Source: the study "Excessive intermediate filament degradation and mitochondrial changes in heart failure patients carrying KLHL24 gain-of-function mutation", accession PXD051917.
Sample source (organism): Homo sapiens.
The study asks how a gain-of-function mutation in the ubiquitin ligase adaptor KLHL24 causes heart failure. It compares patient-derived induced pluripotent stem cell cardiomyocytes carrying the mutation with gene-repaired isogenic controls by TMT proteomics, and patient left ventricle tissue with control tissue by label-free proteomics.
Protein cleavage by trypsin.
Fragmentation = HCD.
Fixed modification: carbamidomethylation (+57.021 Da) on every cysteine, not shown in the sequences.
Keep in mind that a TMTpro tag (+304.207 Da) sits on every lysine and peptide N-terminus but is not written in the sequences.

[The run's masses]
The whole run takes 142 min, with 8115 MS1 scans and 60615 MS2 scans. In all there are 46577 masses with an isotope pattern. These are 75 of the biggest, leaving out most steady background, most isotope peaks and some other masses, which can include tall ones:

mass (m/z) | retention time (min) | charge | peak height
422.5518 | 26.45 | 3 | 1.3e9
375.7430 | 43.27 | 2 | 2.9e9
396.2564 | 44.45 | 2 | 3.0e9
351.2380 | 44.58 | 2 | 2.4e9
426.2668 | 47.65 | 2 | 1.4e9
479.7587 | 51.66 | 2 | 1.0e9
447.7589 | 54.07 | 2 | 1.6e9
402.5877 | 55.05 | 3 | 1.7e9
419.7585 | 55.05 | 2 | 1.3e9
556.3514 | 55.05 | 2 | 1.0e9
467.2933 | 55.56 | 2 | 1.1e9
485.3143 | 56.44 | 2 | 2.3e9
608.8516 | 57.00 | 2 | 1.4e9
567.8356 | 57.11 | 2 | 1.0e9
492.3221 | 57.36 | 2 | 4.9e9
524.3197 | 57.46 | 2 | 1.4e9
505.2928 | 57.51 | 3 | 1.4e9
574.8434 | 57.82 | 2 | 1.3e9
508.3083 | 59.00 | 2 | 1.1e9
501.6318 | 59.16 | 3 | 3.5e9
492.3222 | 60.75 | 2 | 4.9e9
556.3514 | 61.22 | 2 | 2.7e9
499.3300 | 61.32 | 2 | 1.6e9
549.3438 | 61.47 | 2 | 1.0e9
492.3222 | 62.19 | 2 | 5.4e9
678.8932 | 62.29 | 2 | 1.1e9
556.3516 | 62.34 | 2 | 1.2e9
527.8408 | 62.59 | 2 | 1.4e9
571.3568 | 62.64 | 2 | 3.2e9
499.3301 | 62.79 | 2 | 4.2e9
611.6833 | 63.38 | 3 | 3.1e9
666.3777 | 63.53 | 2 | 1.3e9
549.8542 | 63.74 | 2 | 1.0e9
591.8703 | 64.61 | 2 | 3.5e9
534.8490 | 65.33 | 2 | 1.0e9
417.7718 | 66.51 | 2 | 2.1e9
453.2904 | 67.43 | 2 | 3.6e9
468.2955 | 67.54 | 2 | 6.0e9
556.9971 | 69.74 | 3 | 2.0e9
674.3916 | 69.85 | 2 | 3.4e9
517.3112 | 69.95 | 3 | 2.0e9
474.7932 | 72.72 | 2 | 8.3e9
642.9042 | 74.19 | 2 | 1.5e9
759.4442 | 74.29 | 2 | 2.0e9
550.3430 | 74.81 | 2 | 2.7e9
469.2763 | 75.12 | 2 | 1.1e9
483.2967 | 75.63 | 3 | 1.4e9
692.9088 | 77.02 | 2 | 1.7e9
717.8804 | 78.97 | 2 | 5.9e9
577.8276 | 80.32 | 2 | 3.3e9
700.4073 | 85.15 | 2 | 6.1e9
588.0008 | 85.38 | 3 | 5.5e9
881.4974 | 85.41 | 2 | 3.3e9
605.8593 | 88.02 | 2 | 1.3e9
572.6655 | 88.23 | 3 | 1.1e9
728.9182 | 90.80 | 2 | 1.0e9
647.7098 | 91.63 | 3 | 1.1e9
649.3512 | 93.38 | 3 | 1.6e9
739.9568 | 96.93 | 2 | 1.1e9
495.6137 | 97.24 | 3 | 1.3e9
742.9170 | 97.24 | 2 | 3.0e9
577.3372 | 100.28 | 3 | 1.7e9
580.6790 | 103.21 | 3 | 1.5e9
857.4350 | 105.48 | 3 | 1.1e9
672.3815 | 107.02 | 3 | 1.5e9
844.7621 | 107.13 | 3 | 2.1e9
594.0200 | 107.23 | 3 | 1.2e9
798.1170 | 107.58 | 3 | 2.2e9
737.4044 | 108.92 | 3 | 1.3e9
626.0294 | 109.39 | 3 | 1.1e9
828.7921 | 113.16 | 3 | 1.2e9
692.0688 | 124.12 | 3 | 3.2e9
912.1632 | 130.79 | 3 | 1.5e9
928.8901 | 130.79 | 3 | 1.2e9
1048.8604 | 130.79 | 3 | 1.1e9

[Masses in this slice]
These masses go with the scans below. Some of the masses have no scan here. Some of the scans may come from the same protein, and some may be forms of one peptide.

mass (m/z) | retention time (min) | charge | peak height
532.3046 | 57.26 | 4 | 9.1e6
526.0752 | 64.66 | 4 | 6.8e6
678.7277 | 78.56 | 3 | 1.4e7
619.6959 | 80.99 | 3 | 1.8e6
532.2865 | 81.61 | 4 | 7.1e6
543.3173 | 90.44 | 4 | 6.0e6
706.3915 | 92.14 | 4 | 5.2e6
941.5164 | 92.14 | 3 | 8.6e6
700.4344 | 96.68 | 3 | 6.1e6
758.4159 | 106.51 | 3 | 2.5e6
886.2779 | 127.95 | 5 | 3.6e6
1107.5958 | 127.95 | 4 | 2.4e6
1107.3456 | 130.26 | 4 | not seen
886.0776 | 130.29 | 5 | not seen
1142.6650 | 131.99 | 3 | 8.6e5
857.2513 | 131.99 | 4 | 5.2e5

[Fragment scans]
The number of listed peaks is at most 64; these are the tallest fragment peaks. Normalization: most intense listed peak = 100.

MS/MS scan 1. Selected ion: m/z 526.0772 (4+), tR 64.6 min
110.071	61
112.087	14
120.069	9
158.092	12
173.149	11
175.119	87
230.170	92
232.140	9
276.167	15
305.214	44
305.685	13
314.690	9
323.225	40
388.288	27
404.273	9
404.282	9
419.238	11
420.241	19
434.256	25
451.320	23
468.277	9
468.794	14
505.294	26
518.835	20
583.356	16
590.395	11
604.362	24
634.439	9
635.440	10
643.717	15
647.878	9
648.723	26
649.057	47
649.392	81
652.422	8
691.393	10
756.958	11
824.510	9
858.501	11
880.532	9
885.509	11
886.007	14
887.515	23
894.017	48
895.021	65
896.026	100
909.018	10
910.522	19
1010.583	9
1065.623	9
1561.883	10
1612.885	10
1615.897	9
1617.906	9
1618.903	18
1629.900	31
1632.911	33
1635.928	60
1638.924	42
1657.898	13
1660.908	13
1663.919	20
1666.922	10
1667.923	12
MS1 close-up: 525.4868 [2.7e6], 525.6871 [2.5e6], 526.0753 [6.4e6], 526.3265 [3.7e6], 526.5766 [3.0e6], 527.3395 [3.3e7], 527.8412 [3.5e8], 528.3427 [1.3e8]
Proposed peptide: EAVKEESIKR
Probability correct: 99%
Fragment annotation:
110.071	61	none
112.087	14	imm R-NH3
120.069	9	none
158.092	12	y1-NH3
173.149	11	none
175.119	87	y1
230.170	92	none
232.140	9	none
276.167	15	none
305.214	44	cleaved tag
305.685	13	none
314.690	9	none
323.225	40	none
388.288	27	none
404.273	9	y4^2+
404.282	9	none
419.238	11	none
420.241	19	none
434.256	25	b1
451.320	23	none
468.277	9	none
468.794	14	y5^2+
505.294	26	b2
518.835	20	b4^2+
583.356	16	b5^2+
590.395	11	y2-NH3
604.362	24	b3
634.439	9	none
635.440	10	none
643.717	15	none
647.878	9	b6^2+
648.723	26	none
649.057	47	none
649.392	81	none
652.422	8	none
691.393	10	b7^2+
756.958	11	none
824.510	9	none
858.501	11	none
880.532	9	none
885.509	11	none
886.007	14	none
887.515	23	none
894.017	48	none
895.021	65	none
896.026	100	none
909.018	10	none
910.522	19	none
1010.583	9	none
1065.623	9	y6
1561.883	10	none
1612.885	10	none
1615.897	9	none
1617.906	9	none
1618.903	18	none
1629.900	31	none
1632.911	33	none
1635.928	60	none
1638.924	42	none
1657.898	13	none
1660.908	13	none
1663.919	20	none
1666.922	10	none
1667.923	12	none

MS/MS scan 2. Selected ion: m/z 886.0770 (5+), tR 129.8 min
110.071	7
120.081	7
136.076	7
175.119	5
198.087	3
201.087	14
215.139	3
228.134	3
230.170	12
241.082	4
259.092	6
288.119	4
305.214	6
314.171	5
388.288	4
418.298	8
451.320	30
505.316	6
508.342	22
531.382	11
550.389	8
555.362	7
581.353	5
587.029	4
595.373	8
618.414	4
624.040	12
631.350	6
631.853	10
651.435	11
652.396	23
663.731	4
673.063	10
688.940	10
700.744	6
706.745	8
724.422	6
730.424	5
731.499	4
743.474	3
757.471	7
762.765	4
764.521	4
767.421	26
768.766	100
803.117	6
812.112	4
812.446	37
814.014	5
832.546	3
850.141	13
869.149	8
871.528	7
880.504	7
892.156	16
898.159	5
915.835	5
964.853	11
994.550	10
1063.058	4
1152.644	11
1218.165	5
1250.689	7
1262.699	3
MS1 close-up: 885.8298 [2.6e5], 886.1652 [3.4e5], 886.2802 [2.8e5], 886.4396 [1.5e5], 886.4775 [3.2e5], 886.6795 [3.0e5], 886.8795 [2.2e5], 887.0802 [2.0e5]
Proposed peptide: TIGTKPVAHIDQFTADMLGSAELAEEVNLNGSGK
Probability correct: 98%
Fragment annotation:
110.071	7	imm H
120.081	7	imm F
136.076	7	none
175.119	5	none
198.087	3	none
201.087	14	int. AE
215.139	3	none
228.134	3	int. NL
230.170	12	none
241.082	4	int. EE-H2O
259.092	6	int. EE
288.119	4	int. TAD
305.214	6	cleaved tag
314.171	5	int. AEL
388.288	4	none
418.298	8	none
451.320	30	y1
505.316	6	b9^3+
508.342	22	y2
531.382	11	none
550.389	8	none
555.362	7	b5^2+
581.353	5	b11^3+
587.029	4	none
595.373	8	y3
618.414	4	none
624.040	12	b12^3+
631.350	6	none
631.853	10	none
651.435	11	none
652.396	23	y4
663.731	4	none
673.063	10	b13^3+
688.940	10	b8^2+
700.744	6	none
706.745	8	b14^3+
724.422	6	none
730.424	5	b15^3+
731.499	4	none
743.474	3	none
757.471	7	b9^2+
762.765	4	none
764.521	4	none
767.421	26	none
768.766	100	b16^3+
803.117	6	none
812.112	4	none
812.446	37	b17^3+
814.014	5	b10^2+
832.546	3	none
850.141	13	b18^3+
869.149	8	b19^3+
871.528	7	b11^2+
880.504	7	none
892.156	16	none
898.159	5	b20^3+
915.835	5	none
964.853	11	b22^3+
994.550	10	none
1063.058	4	none
1152.644	11	b16^2+
1218.165	5	b17^2+
1250.689	7	none
1262.699	3	none

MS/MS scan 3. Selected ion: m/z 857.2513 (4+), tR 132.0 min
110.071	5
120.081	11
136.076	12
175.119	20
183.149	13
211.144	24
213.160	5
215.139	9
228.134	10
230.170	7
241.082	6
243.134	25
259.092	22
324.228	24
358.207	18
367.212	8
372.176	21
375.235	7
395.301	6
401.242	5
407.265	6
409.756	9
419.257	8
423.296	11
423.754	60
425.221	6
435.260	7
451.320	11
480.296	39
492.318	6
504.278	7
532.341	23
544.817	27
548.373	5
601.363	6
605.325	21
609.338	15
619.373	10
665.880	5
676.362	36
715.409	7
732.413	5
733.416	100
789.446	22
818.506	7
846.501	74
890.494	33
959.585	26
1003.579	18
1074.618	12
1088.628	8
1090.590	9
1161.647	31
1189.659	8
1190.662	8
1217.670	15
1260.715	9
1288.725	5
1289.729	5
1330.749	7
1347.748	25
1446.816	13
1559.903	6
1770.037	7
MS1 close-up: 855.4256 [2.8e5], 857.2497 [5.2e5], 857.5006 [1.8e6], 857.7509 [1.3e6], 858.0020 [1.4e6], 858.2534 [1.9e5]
Proposed peptide: GGISNILEELVVQPLLVSVSALTLATETVR
Probability correct: 99%
Fragment annotation:
110.071	5	none
120.081	11	none
136.076	12	none
175.119	20	y1
183.149	13	int. PL-CO
211.144	24	int. PL
213.160	5	int. LV
215.139	9	int. LT
228.134	10	int. NI
230.170	7	none
241.082	6	int. EE-H2O
243.134	25	int. LE
259.092	22	int. EE
324.228	24	int. PLL
358.207	18	y3-NH3
367.212	8	none
372.176	21	int. LEE
375.235	7	y3
395.301	6	none
401.242	5	b2-H2O
407.265	6	none
409.756	9	none
419.257	8	b2
423.296	11	int. PLLV
423.754	60	none
425.221	6	none
435.260	7	none
451.320	11	none
480.296	39	none
492.318	6	none
504.278	7	y4
532.341	23	b3
544.817	27	none
548.373	5	none
601.363	6	b4-H2O
605.325	21	y5
609.338	15	none
619.373	10	b4
665.880	5	none
676.362	36	y6
715.409	7	b5-H2O
732.413	5	none
733.416	100	b5
789.446	22	y7
818.506	7	a6
846.501	74	b6
890.494	33	y8
959.585	26	b7
1003.579	18	y9
1074.618	12	y10
1088.628	8	b8
1090.590	9	none
1161.647	31	y11
1189.659	8	none
1190.662	8	none
1217.670	15	b9
1260.715	9	y12
1288.725	5	none
1289.729	5	none
1330.749	7	b10
1347.748	25	y13
1446.816	13	y14
1559.903	6	y15
1770.037	7	y17

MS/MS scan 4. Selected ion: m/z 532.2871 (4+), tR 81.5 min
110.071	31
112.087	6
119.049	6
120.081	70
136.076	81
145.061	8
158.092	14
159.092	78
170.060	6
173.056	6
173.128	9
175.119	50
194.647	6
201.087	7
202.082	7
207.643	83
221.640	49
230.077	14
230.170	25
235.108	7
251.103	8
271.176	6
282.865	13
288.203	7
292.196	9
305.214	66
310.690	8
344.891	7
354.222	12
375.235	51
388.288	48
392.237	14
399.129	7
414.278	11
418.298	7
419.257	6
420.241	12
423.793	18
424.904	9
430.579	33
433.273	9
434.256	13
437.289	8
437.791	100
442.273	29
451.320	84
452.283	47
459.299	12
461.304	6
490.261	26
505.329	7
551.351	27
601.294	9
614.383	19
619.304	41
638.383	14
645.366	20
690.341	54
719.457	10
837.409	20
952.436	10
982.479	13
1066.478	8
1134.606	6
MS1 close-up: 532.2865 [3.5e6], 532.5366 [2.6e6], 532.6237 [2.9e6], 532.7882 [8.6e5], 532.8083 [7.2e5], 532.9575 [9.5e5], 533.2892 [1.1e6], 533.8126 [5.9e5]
Proposed peptide: HKWNDFAEDSLR
Probability correct: 99%
Fragment annotation:
110.071	31	imm H
112.087	6	imm R-NH3
119.049	6	none
120.081	70	imm F
136.076	81	none
145.061	8	none
158.092	14	y1-NH3
159.092	78	imm W
170.060	6	none
173.056	6	none
173.128	9	none
175.119	50	y1
194.647	6	none
201.087	7	int. AE
202.082	7	int. ND-CO
207.643	83	none
221.640	49	b1^2+
230.077	14	int. ND
230.170	25	none
235.108	7	none
251.103	8	none
271.176	6	y2-NH3
282.865	13	none
288.203	7	y2
292.196	9	b2^3+
305.214	66	cleaved tag
310.690	8	none
344.891	7	none
354.222	12	b3^3+
375.235	51	y3
388.288	48	none
392.237	14	b4^3+
399.129	7	none
414.278	11	a1
418.298	7	none
419.257	6	none
420.241	12	none
423.793	18	none
424.904	9	none
430.579	33	b5^3+
433.273	9	none
434.256	13	none
437.289	8	none
437.791	100	b2^2+
442.273	29	b1
451.320	84	none
452.283	47	none
459.299	12	none
461.304	6	none
490.261	26	y4
505.329	7	none
551.351	27	none
601.294	9	y5-H2O
614.383	19	none
619.304	41	y5
638.383	14	none
645.366	20	b5^2+
690.341	54	y6
719.457	10	none
837.409	20	y7
952.436	10	y8
982.479	13	none
1066.478	8	y9
1134.606	6	none

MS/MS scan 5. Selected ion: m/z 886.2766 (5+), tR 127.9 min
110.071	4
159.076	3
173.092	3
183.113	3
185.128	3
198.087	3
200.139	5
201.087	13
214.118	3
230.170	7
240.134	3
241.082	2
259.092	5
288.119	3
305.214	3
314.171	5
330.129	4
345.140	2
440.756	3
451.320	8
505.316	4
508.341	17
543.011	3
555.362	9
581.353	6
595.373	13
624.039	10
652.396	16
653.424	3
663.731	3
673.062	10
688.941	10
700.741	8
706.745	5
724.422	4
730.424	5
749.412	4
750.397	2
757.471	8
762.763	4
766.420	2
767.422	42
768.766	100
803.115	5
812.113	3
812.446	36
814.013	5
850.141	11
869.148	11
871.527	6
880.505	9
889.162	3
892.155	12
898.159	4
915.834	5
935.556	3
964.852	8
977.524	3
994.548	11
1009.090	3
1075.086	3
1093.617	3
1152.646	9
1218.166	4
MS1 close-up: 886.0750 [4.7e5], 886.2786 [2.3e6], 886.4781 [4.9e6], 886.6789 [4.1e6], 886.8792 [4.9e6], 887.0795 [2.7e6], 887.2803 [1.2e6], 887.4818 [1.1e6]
Relative to scan 2, the neutral mass is about 1.00 Da heavier. The peaks in common include scan 2's b18^3+, b19^3+, b20^3+, b22^3+, y1, y2, y3 and y4.
Proposed peptide: TIGTKPVAHIDQFTADMLGSAELAEEVNLN[Deamidated]GSGK
Probability correct: 99%
Fragment annotation:
110.071	4	imm H
159.076	3	int. GT
173.092	3	int. TA
183.113	3	none
185.128	3	int. LA
198.087	3	none
200.139	5	none
201.087	13	int. AE
214.118	3	int. VN
230.170	7	none
240.134	3	none
241.082	2	int. EE-H2O
259.092	5	int. EE
288.119	3	int. TAD
305.214	3	cleaved tag
314.171	5	int. AEL
330.129	4	int. AEE
345.140	2	int. GSAE
440.756	3	y6^2+
451.320	8	y1
505.316	4	b9^3+
508.341	17	y2
543.011	3	b10^3+
555.362	9	b5^2+
581.353	6	b11^3+
595.373	13	y3
624.039	10	b12^3+
652.396	16	y4
653.424	3	b7^2+
663.731	3	none
673.062	10	b13^3+
688.941	10	b8^2+
700.741	8	none
706.745	5	b14^3+
724.422	4	none
730.424	5	b15^3+
749.412	4	y5-H2O
750.397	2	y5-NH3
757.471	8	b9^2+
762.763	4	none
766.420	2	none
767.422	42	y5
768.766	100	b16^3+
803.115	5	none
812.113	3	none
812.446	36	b17^3+
814.013	5	b10^2+
850.141	11	b18^3+
869.148	11	b19^3+
871.527	6	b11^2+
880.505	9	y6
889.162	3	none
892.155	12	none
898.159	4	b20^3+
915.834	5	none
935.556	3	b12^2+
964.852	8	b22^3+
977.524	3	y7-NH3
994.548	11	y7
1009.090	3	b13^2+
1075.086	3	none
1093.617	3	y8
1152.646	9	b16^2+
1218.166	4	b17^2+

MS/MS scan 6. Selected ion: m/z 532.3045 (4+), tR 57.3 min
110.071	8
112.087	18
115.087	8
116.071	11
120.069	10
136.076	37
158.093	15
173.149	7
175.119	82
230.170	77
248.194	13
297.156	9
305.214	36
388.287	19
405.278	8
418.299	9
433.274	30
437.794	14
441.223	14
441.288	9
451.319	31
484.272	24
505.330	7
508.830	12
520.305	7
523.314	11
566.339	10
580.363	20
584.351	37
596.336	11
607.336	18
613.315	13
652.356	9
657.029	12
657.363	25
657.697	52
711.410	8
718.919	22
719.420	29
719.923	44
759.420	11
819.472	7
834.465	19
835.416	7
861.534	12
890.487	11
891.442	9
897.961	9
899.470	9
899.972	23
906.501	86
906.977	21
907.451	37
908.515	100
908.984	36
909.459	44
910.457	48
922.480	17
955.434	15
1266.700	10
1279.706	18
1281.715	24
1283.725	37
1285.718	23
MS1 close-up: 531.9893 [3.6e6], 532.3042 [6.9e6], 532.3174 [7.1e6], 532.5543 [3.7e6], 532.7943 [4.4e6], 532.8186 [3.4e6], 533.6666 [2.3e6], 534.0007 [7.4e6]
Proposed peptide: GAYQDRDKPAQIR
Probability correct: 99%
Fragment annotation:
110.071	8	none
112.087	18	imm R-NH3
115.087	8	none
116.071	11	none
120.069	10	none
136.076	37	imm Y
158.093	15	y1-NH3
173.149	7	none
175.119	82	y1
230.170	77	none
248.194	13	none
297.156	9	none
305.214	36	cleaved tag
388.287	19	none
405.278	8	a2
418.299	9	none
433.274	30	b2
437.794	14	none
441.223	14	none
441.288	9	none
451.319	31	none
484.272	24	none
505.330	7	none
508.830	12	y6^2+
520.305	7	none
523.314	11	none
566.339	10	y7^2+
580.363	20	none
584.351	37	y5
596.336	11	b3
607.336	18	none
613.315	13	none
652.356	9	none
657.029	12	none
657.363	25	none
657.697	52	none
711.410	8	none
718.919	22	none
719.420	29	none
719.923	44	none
759.420	11	none
819.472	7	none
834.465	19	none
835.416	7	none
861.534	12	none
890.487	11	none
891.442	9	none
897.961	9	none
899.470	9	none
899.972	23	none
906.501	86	none
906.977	21	none
907.451	37	none
908.515	100	none
908.984	36	none
909.459	44	none
910.457	48	none
922.480	17	none
955.434	15	none
1266.700	10	none
1279.706	18	none
1281.715	24	none
1283.725	37	none
1285.718	23	none

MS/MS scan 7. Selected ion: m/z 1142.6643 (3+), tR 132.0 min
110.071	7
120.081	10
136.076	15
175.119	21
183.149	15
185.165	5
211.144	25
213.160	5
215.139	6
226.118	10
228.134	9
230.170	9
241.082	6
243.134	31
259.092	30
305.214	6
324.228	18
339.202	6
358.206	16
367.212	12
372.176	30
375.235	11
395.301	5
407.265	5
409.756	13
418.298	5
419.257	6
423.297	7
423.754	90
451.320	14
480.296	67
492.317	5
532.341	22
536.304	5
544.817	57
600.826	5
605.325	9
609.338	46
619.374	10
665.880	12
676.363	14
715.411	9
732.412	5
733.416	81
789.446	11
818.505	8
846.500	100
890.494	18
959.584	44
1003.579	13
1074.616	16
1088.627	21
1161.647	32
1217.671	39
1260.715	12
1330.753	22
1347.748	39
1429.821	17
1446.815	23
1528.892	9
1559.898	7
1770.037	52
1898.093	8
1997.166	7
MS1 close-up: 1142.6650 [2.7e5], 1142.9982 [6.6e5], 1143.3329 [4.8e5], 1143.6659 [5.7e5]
Same neutral mass as scan 3, at another charge and at about the same time. The peaks in common include scan 3's y9, y10, y11, y12, y13, y14, y15 and y17.
Proposed peptide: GGISNILEELVVQPLLVSVSALTLATETVR
Probability correct: 99%
Fragment annotation:
110.071	7	none
120.081	10	none
136.076	15	none
175.119	21	y1
183.149	15	int. PL-CO
185.165	5	int. LV-CO
211.144	25	int. PL
213.160	5	int. LV
215.139	6	int. LT
226.118	10	int. QP
228.134	9	int. NI
230.170	9	none
241.082	6	int. EE-H2O
243.134	31	int. LE
259.092	30	int. EE
305.214	6	cleaved tag
324.228	18	int. PLL
339.202	6	int. QPL
358.206	16	y3-NH3
367.212	12	none
372.176	30	int. LEE
375.235	11	y3
395.301	5	none
407.265	5	none
409.756	13	none
418.298	5	none
419.257	6	b2
423.297	7	int. PLLV
423.754	90	none
451.320	14	none
480.296	67	none
492.317	5	none
532.341	22	b3
536.304	5	none
544.817	57	none
600.826	5	none
605.325	9	y5
609.338	46	none
619.374	10	b4
665.880	12	none
676.363	14	y6
715.411	9	b5-H2O
732.412	5	none
733.416	81	b5
789.446	11	y7
818.505	8	a6
846.500	100	b6
890.494	18	y8
959.584	44	b7
1003.579	13	y9
1074.616	16	y10
1088.627	21	b8
1161.647	32	y11
1217.671	39	b9
1260.715	12	y12
1330.753	22	b10
1347.748	39	y13
1429.821	17	b11
1446.815	23	y14
1528.892	9	b12
1559.898	7	y15
1770.037	52	y17
1898.093	8	y18
1997.166	7	y19

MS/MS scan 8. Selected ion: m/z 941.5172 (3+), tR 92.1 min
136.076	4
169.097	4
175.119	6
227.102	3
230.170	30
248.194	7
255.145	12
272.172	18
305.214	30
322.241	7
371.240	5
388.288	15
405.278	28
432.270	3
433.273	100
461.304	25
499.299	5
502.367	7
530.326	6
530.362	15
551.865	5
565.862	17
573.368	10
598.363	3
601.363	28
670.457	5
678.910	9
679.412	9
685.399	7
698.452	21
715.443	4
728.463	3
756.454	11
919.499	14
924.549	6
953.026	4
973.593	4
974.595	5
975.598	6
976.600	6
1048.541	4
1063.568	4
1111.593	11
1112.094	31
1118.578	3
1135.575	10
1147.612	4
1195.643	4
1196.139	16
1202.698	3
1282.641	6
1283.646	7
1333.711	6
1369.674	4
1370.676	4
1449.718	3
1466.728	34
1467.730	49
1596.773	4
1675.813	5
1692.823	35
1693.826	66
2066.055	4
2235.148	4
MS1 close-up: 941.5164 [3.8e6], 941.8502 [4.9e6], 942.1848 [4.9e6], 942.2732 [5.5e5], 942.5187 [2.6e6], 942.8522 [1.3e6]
Proposed peptide: QPAPKPEPSFSEYASVQVPR
Probability correct: 99%
Fragment annotation:
136.076	4	imm Y
169.097	4	int. PA
175.119	6	y1
227.102	3	int. PE
230.170	30	none
248.194	7	none
255.145	12	y2-NH3
272.172	18	y2
305.214	30	cleaved tag
322.241	7	none
371.240	5	y3
388.288	15	none
405.278	28	a1
432.270	3	none
433.273	100	b1
461.304	25	none
499.299	5	y4
502.367	7	int. PK-CO
530.326	6	b2
530.362	15	int. PK
551.865	5	none
565.862	17	b5^2+
573.368	10	a3
598.363	3	y5
601.363	28	b3
670.457	5	none
678.910	9	b7^2+
679.412	9	b7^2+ M+1
685.399	7	y6
698.452	21	int. PAPK
715.443	4	none
728.463	3	none
756.454	11	int. PKPE
919.499	14	y8
924.549	6	int. PAPKPE
953.026	4	none
973.593	4	none
974.595	5	none
975.598	6	none
976.600	6	none
1048.541	4	y9
1063.568	4	none
1111.593	11	y17^2+
1112.094	31	none
1118.578	3	none
1135.575	10	y10
1147.612	4	none
1195.643	4	y19^2+
1196.139	16	none
1202.698	3	none
1282.641	6	y11
1283.646	7	y11 M+1
1333.711	6	none
1369.674	4	y12
1370.676	4	y12 M+1
1449.718	3	none
1466.728	34	y13
1467.730	49	y13 M+1
1596.773	4	none
1675.813	5	none
1692.823	35	y15
1693.826	66	y15 M+1
2066.055	4	none
2235.148	4	none

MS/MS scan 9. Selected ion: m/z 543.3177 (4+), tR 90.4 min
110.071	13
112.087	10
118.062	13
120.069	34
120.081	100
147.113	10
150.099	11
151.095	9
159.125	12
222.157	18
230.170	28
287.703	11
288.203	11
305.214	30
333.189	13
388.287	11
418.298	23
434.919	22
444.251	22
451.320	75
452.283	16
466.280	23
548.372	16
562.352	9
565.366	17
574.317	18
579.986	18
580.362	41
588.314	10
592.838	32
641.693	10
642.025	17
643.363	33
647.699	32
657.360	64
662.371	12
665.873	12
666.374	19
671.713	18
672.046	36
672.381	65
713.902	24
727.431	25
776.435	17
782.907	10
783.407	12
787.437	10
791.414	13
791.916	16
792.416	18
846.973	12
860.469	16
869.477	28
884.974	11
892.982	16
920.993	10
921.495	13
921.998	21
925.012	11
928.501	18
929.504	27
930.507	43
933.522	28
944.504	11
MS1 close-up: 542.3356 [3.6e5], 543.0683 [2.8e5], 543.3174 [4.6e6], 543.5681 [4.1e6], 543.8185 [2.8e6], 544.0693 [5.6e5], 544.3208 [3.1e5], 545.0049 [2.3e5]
Proposed peptide: LRELDRNELFEK
Probability correct: 99%
Fragment annotation:
110.071	13	none
112.087	10	imm R-NH3
118.062	13	none
120.069	34	none
120.081	100	imm F
147.113	10	none
150.099	11	none
151.095	9	none
159.125	12	none
222.157	18	none
230.170	28	none
287.703	11	b2^2+
288.203	11	none
305.214	30	cleaved tag
333.189	13	none
388.287	11	none
418.298	23	b1
434.919	22	none
444.251	22	b8^3+
451.320	75	y1
452.283	16	none
466.280	23	b5^2+
548.372	16	none
562.352	9	y2-H2O
565.366	17	none
574.317	18	none
579.986	18	none
580.362	41	y2
588.314	10	none
592.838	32	b7-NH3^2+
641.693	10	none
642.025	17	none
643.363	33	none
647.699	32	none
657.360	64	b8-NH3^2+
662.371	12	none
665.873	12	b8^2+
666.374	19	b8^2+ M+1
671.713	18	none
672.046	36	none
672.381	65	none
713.902	24	b9-NH3^2+
727.431	25	y3
776.435	17	none
782.907	10	none
783.407	12	none
787.437	10	b10-NH3^2+
791.414	13	none
791.916	16	none
792.416	18	none
846.973	12	none
860.469	16	b11^2+
869.477	28	none
884.974	11	none
892.982	16	none
920.993	10	none
921.495	13	none
921.998	21	none
925.012	11	none
928.501	18	none
929.504	27	none
930.507	43	none
933.522	28	none
944.504	11	none

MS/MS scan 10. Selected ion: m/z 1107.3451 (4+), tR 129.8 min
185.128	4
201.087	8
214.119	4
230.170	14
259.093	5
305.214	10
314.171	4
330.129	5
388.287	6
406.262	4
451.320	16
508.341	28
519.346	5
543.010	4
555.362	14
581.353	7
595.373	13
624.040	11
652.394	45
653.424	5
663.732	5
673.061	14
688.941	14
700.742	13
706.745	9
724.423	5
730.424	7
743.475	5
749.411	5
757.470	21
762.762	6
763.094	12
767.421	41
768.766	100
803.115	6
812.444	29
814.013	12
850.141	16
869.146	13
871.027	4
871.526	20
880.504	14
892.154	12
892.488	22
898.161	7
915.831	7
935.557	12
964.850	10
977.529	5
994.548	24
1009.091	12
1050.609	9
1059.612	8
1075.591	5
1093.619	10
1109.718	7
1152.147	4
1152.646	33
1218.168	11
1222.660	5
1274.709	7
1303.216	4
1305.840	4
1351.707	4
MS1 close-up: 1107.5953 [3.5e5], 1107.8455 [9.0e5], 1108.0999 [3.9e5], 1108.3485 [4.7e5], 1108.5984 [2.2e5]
Same neutral mass as scan 2, at another charge and at about the same time. Shared peaks include that scan's b18^3+, b19^3+, b20^3+, b22^3+, y1, y2, y3 and y4.
Proposed peptide: TIGTKPVAHIDQFTADMLGSAELAEEVNLNGSGK
Probability correct: 99%
Fragment annotation:
185.128	4	int. LA
201.087	8	int. AE
214.119	4	int. VN
230.170	14	none
259.093	5	int. EE
305.214	10	cleaved tag
314.171	4	int. AEL
330.129	5	int. AEE
388.287	6	none
406.262	4	b1
451.320	16	y1
508.341	28	y2
519.346	5	b2
543.010	4	b10^3+
555.362	14	b5^2+
581.353	7	b11^3+
595.373	13	y3
624.040	11	b12^3+
652.394	45	y4
653.424	5	b7^2+
663.732	5	none
673.061	14	b13^3+
688.941	14	b8^2+
700.742	13	none
706.745	9	b14^3+
724.423	5	none
730.424	7	b15^3+
743.475	5	none
749.411	5	y5-NH3
757.470	21	b9^2+
762.762	6	none
763.094	12	none
767.421	41	none
768.766	100	b16^3+
803.115	6	none
812.444	29	b17^3+
814.013	12	b10^2+
850.141	16	b18^3+
869.146	13	b19^3+
871.027	4	none
871.526	20	b11^2+
880.504	14	none
892.154	12	none
892.488	22	none
898.161	7	b20^3+
915.831	7	none
935.557	12	b12^2+
964.850	10	b22^3+
977.529	5	none
994.548	24	none
1009.091	12	b13^2+
1050.609	9	b14-H2O^2+
1059.612	8	b14^2+
1075.591	5	none
1093.619	10	none
1109.718	7	b5
1152.147	4	none
1152.646	33	b16^2+
1218.168	11	b17^2+
1222.660	5	none
1274.709	7	b18^2+
1303.216	4	b19^2+
1305.840	4	b7
1351.707	4	none

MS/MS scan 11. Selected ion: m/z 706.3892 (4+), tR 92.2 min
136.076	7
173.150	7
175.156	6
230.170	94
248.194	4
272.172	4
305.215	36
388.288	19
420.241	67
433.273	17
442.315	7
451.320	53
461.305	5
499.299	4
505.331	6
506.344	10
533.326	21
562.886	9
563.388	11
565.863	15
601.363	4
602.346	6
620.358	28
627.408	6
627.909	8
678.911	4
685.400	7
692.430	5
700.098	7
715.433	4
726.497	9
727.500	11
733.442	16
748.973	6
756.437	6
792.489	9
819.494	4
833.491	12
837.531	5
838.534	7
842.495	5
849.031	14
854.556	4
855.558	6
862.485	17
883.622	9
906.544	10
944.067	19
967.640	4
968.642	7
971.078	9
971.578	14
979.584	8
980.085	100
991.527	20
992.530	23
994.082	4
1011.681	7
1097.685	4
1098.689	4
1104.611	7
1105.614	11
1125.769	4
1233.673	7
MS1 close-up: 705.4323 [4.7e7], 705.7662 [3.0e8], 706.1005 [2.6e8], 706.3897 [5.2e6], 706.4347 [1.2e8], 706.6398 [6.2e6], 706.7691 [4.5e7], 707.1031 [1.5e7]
The same neutral mass as scan 8, at another charge and at about the same time. The peaks in common include scan 8's b1, b3, b5^2+, b7^2+, y2, y4 and y6.
Proposed peptide: QPAPKPEPSFSEYASVQVPR
Probability correct: 90%
Fragment annotation:
136.076	7	imm Y
173.150	7	none
175.156	6	none
230.170	94	none
248.194	4	none
272.172	4	y2
305.215	36	cleaved tag
388.288	19	none
420.241	67	none
433.273	17	b1
442.315	7	none
451.320	53	none
461.305	5	none
499.299	4	y4
505.331	6	none
506.344	10	none
533.326	21	none
562.886	9	none
563.388	11	none
565.863	15	b5^2+
601.363	4	b3
602.346	6	none
620.358	28	none
627.408	6	none
627.909	8	none
678.911	4	b7^2+
685.400	7	y6
692.430	5	none
700.098	7	none
715.433	4	none
726.497	9	none
727.500	11	none
733.442	16	none
748.973	6	none
756.437	6	y7
792.489	9	none
819.494	4	none
833.491	12	none
837.531	5	none
838.534	7	none
842.495	5	none
849.031	14	none
854.556	4	none
855.558	6	none
862.485	17	none
883.622	9	none
906.544	10	none
944.067	19	none
967.640	4	none
968.642	7	none
971.078	9	none
971.578	14	none
979.584	8	none
980.085	100	none
991.527	20	none
992.530	23	none
994.082	4	none
1011.681	7	none
1097.685	4	none
1098.689	4	none
1104.611	7	none
1105.614	11	none
1125.769	4	none
1233.673	7	none
Apparently also in the isolation window: DLSLEEIQKK, charge 3, m/z 705.77; its peaks: y1 451.320, b2 533.326, b3 620.358, b4 733.442, b5 862.485, y2 883.622, b6 991.527, y3 1011.681, b7 1104.611

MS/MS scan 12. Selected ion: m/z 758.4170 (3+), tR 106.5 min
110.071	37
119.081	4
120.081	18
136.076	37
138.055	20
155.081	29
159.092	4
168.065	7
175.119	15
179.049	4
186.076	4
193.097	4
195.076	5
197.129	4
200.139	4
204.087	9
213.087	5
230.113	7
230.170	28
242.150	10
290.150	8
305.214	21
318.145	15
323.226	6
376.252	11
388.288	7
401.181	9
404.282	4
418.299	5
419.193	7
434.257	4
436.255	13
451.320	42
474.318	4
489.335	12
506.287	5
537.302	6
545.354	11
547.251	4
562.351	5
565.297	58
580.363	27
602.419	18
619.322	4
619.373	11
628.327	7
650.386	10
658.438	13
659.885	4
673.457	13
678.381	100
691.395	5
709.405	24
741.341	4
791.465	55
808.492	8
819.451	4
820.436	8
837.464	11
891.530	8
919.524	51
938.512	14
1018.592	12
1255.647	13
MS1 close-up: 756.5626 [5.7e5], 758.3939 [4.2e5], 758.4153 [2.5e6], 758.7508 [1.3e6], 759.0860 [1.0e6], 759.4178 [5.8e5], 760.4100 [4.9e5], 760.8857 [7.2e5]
Proposed peptide: MEIIQVPGYTQEEK
Probability correct: 99%
Fragment annotation:
110.071	37	none
119.081	4	none
120.081	18	none
136.076	37	imm Y
138.055	20	none
155.081	29	int. PG
159.092	4	none
168.065	7	none
175.119	15	none
179.049	4	none
186.076	4	none
193.097	4	none
195.076	5	none
197.129	4	int. VP
200.139	4	none
204.087	9	none
213.087	5	none
230.113	7	int. TQ
230.170	28	none
242.150	10	int. IQ
290.150	8	none
305.214	21	cleaved tag
318.145	15	int. PGY
323.226	6	none
376.252	11	none
388.288	7	none
401.181	9	none
404.282	4	none
418.299	5	none
419.193	7	int. PGYT
434.257	4	none
436.255	13	b1
451.320	42	y1
474.318	4	none
489.335	12	none
506.287	5	none
537.302	6	a2
545.354	11	none
547.251	4	int. PGYTQ
562.351	5	y2-H2O
565.297	58	b2
580.363	27	y2
602.419	18	none
619.322	4	y8-H2O^2+
619.373	11	none
628.327	7	y8^2+
650.386	10	a3
658.438	13	none
659.885	4	none
673.457	13	none
678.381	100	b3
691.395	5	y3-H2O
709.405	24	y3
741.341	4	none
791.465	55	b4
808.492	8	none
819.451	4	y4-H2O
820.436	8	y4-NH3
837.464	11	y4
891.530	8	a5
919.524	51	b5
938.512	14	y5
1018.592	12	b6
1255.647	13	y8

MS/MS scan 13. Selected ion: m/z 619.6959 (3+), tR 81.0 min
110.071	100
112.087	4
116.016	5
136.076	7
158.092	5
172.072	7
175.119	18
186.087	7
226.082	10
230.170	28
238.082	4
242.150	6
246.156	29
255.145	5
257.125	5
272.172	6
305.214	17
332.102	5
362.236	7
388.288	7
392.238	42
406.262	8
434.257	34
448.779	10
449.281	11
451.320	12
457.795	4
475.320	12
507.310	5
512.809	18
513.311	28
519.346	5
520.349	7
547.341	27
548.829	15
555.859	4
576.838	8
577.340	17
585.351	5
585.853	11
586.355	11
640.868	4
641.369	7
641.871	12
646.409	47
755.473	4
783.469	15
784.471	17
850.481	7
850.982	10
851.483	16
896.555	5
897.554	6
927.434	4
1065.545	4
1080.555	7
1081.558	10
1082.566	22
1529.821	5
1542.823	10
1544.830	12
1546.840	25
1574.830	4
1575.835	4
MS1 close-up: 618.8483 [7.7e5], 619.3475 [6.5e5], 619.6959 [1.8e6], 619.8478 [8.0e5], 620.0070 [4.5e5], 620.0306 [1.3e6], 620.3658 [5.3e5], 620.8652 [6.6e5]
Proposed peptide: EEYSNLKLPR
Probability correct: 90%
Fragment annotation:
110.071	100	none
112.087	4	imm R-NH3
116.016	5	none
136.076	7	imm Y
158.092	5	y1-NH3
172.072	7	none
175.119	18	y1
186.087	7	none
226.082	10	none
230.170	28	none
238.082	4	none
242.150	6	none
246.156	29	none
255.145	5	y2-NH3
257.125	5	none
272.172	6	y2
305.214	17	cleaved tag
332.102	5	none
362.236	7	none
388.288	7	none
392.238	42	none
406.262	8	a1
434.257	34	b1
448.779	10	none
449.281	11	none
451.320	12	none
457.795	4	none
475.320	12	none
507.310	5	none
512.809	18	none
513.311	28	none
519.346	5	none
520.349	7	none
547.341	27	none
548.829	15	none
555.859	4	none
576.838	8	none
577.340	17	none
585.351	5	none
585.853	11	none
586.355	11	none
640.868	4	none
641.369	7	none
641.871	12	none
646.409	47	none
755.473	4	none
783.469	15	none
784.471	17	none
850.481	7	none
850.982	10	none
851.483	16	none
896.555	5	none
897.554	6	none
927.434	4	b5
1065.545	4	none
1080.555	7	none
1081.558	10	none
1082.566	22	none
1529.821	5	none
1542.823	10	none
1544.830	12	none
1546.840	25	none
1574.830	4	none
1575.835	4	none

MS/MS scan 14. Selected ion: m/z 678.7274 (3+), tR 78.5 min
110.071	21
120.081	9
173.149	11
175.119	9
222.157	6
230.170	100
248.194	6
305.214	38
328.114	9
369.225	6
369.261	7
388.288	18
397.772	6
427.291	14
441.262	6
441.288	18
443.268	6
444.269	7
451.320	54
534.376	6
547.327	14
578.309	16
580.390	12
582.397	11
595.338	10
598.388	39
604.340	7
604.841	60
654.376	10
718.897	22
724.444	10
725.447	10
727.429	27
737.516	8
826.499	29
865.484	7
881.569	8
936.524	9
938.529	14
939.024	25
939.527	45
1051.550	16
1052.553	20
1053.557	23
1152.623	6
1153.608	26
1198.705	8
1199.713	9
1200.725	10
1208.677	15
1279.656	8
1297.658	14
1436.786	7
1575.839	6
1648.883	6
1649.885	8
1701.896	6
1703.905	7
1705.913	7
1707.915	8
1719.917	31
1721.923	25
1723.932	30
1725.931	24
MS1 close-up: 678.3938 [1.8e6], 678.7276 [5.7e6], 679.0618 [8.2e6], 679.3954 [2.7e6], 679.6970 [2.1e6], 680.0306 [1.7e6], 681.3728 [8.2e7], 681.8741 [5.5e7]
Proposed peptide: KGSPDDVEFK
Probability correct: 99%
Fragment annotation:
110.071	21	none
120.081	9	imm F
173.149	11	none
175.119	9	none
222.157	6	none
230.170	100	none
248.194	6	none
305.214	38	cleaved tag
328.114	9	int. PDD
369.225	6	none
369.261	7	b1^2+
388.288	18	none
397.772	6	b2^2+
427.291	14	none
441.262	6	none
441.288	18	b3^2+
443.268	6	none
444.269	7	none
451.320	54	y1
534.376	6	none
547.327	14	b5^2+
578.309	16	none
580.390	12	none
582.397	11	none
595.338	10	none
598.388	39	y2
604.340	7	none
604.841	60	b6^2+
654.376	10	b7^2+
718.897	22	b8^2+
724.444	10	none
725.447	10	none
727.429	27	y3
737.516	8	b1
826.499	29	y4
865.484	7	none
881.569	8	b3
936.524	9	none
938.529	14	none
939.024	25	none
939.527	45	none
1051.550	16	none
1052.553	20	none
1053.557	23	none
1152.623	6	none
1153.608	26	y7
1198.705	8	none
1199.713	9	none
1200.725	10	none
1208.677	15	b6
1279.656	8	y9-H2O
1297.658	14	y9
1436.786	7	b8
1575.839	6	none
1648.883	6	none
1649.885	8	none
1701.896	6	none
1703.905	7	none
1705.913	7	none
1707.915	8	none
1719.917	31	none
1721.923	25	none
1723.932	30	none
1725.931	24	none

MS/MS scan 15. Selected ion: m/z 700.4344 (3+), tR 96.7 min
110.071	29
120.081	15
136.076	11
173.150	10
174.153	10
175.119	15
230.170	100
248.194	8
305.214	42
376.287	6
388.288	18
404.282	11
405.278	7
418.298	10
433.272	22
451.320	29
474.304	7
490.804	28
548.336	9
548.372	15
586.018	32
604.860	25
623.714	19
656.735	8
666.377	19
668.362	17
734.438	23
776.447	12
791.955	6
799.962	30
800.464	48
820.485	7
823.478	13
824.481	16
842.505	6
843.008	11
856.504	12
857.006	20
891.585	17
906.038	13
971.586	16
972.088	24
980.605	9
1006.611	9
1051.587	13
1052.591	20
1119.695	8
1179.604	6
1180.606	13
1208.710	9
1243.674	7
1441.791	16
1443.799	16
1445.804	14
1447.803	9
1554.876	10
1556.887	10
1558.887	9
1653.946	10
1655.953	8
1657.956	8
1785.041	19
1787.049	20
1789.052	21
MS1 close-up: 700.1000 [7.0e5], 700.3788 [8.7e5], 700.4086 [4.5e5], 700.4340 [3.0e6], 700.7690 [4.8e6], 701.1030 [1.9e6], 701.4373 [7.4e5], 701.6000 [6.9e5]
Proposed peptide: QKDIDKDLVI
Probability correct: 90%
Fragment annotation:
110.071	29	none
120.081	15	none
136.076	11	none
173.150	10	none
174.153	10	none
175.119	15	none
230.170	100	none
248.194	8	none
305.214	42	cleaved tag
376.287	6	none
388.288	18	none
404.282	11	none
405.278	7	a1
418.298	10	none
433.272	22	b1
451.320	29	none
474.304	7	none
490.804	28	b3^2+
548.336	9	none
548.372	15	none
586.018	32	none
604.860	25	b5^2+
623.714	19	none
656.735	8	none
666.377	19	none
668.362	17	none
734.438	23	none
776.447	12	none
791.955	6	none
799.962	30	none
800.464	48	none
820.485	7	none
823.478	13	none
824.481	16	none
842.505	6	none
843.008	11	none
856.504	12	none
857.006	20	none
891.585	17	y5
906.038	13	none
971.586	16	none
972.088	24	none
980.605	9	b3
1006.611	9	y6
1051.587	13	none
1052.591	20	none
1119.695	8	y7
1179.604	6	none
1180.606	13	none
1208.710	9	b5
1243.674	7	none
1441.791	16	none
1443.799	16	none
1445.804	14	none
1447.803	9	none
1554.876	10	none
1556.887	10	none
1558.887	9	none
1653.946	10	none
1655.953	8	none
1657.956	8	none
1785.041	19	none
1787.049	20	none
1789.052	21	none

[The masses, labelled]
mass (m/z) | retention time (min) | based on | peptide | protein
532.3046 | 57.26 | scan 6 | GAYQDRDKPAQIR | CCT4
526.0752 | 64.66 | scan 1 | EAVKEESIKR | OPA1
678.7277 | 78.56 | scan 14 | KGSPDDVEFK | SIRPA (or a close relative)
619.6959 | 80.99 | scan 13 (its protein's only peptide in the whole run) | EEYSNLKLPR | ATRN (rests on one peptide)
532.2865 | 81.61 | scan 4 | HKWNDFAEDSLR | OPA1
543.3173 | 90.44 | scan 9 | LRELDRNELFEK | OPA1
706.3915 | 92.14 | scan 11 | QPAPKPEPSFSEYASVQVPR | SIRPA
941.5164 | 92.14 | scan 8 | QPAPKPEPSFSEYASVQVPR | SIRPA
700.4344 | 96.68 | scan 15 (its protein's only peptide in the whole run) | QKDIDKDLVI | SPARC (rests on one peptide)
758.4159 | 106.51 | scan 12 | MEIIQVPGYTQEEK | LONP2
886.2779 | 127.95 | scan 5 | TIGTKPVAHIDQFTADMLGSAELAEEVNLN[Deamidated]GSGK | CCT4
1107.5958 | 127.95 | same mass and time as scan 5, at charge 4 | TIGTKPVAHIDQFTADMLGSAELAEEVNLN[Deamidated]GSGK | CCT4
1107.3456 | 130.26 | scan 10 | TIGTKPVAHIDQFTADMLGSAELAEEVNLNGSGK | CCT4
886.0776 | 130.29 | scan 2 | TIGTKPVAHIDQFTADMLGSAELAEEVNLNGSGK | CCT4
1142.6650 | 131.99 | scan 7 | GGISNILEELVVQPLLVSVSALTLATETVR | CCT4
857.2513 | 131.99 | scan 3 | GGISNILEELVVQPLLVSVSALTLATETVR | CCT4

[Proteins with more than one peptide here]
- Scans 1, 4 and 9: 3 peptides of Dynamin-like GTPase OPA1, mitochondrial (OPA1, O60313). These scans cover residues 585-596 and 702-723 of its 960 residues.
- Scans 2, 3, 5, 6, 7 and 10: 3 peptides of T-complex protein 1 subunit delta (CCT4, P50991). These scans cover residues 22-34, 339-372 and 498-527 of its 539 residues.
- Scans 8, 11 and 14: 2 peptides of Tyrosine-protein phosphatase non-receptor type substrate 1 (SIRPA, P78324). These scans cover residues 126-135 and 484-503 of its 504 residues. 1 of the peptides could also come from a close relative.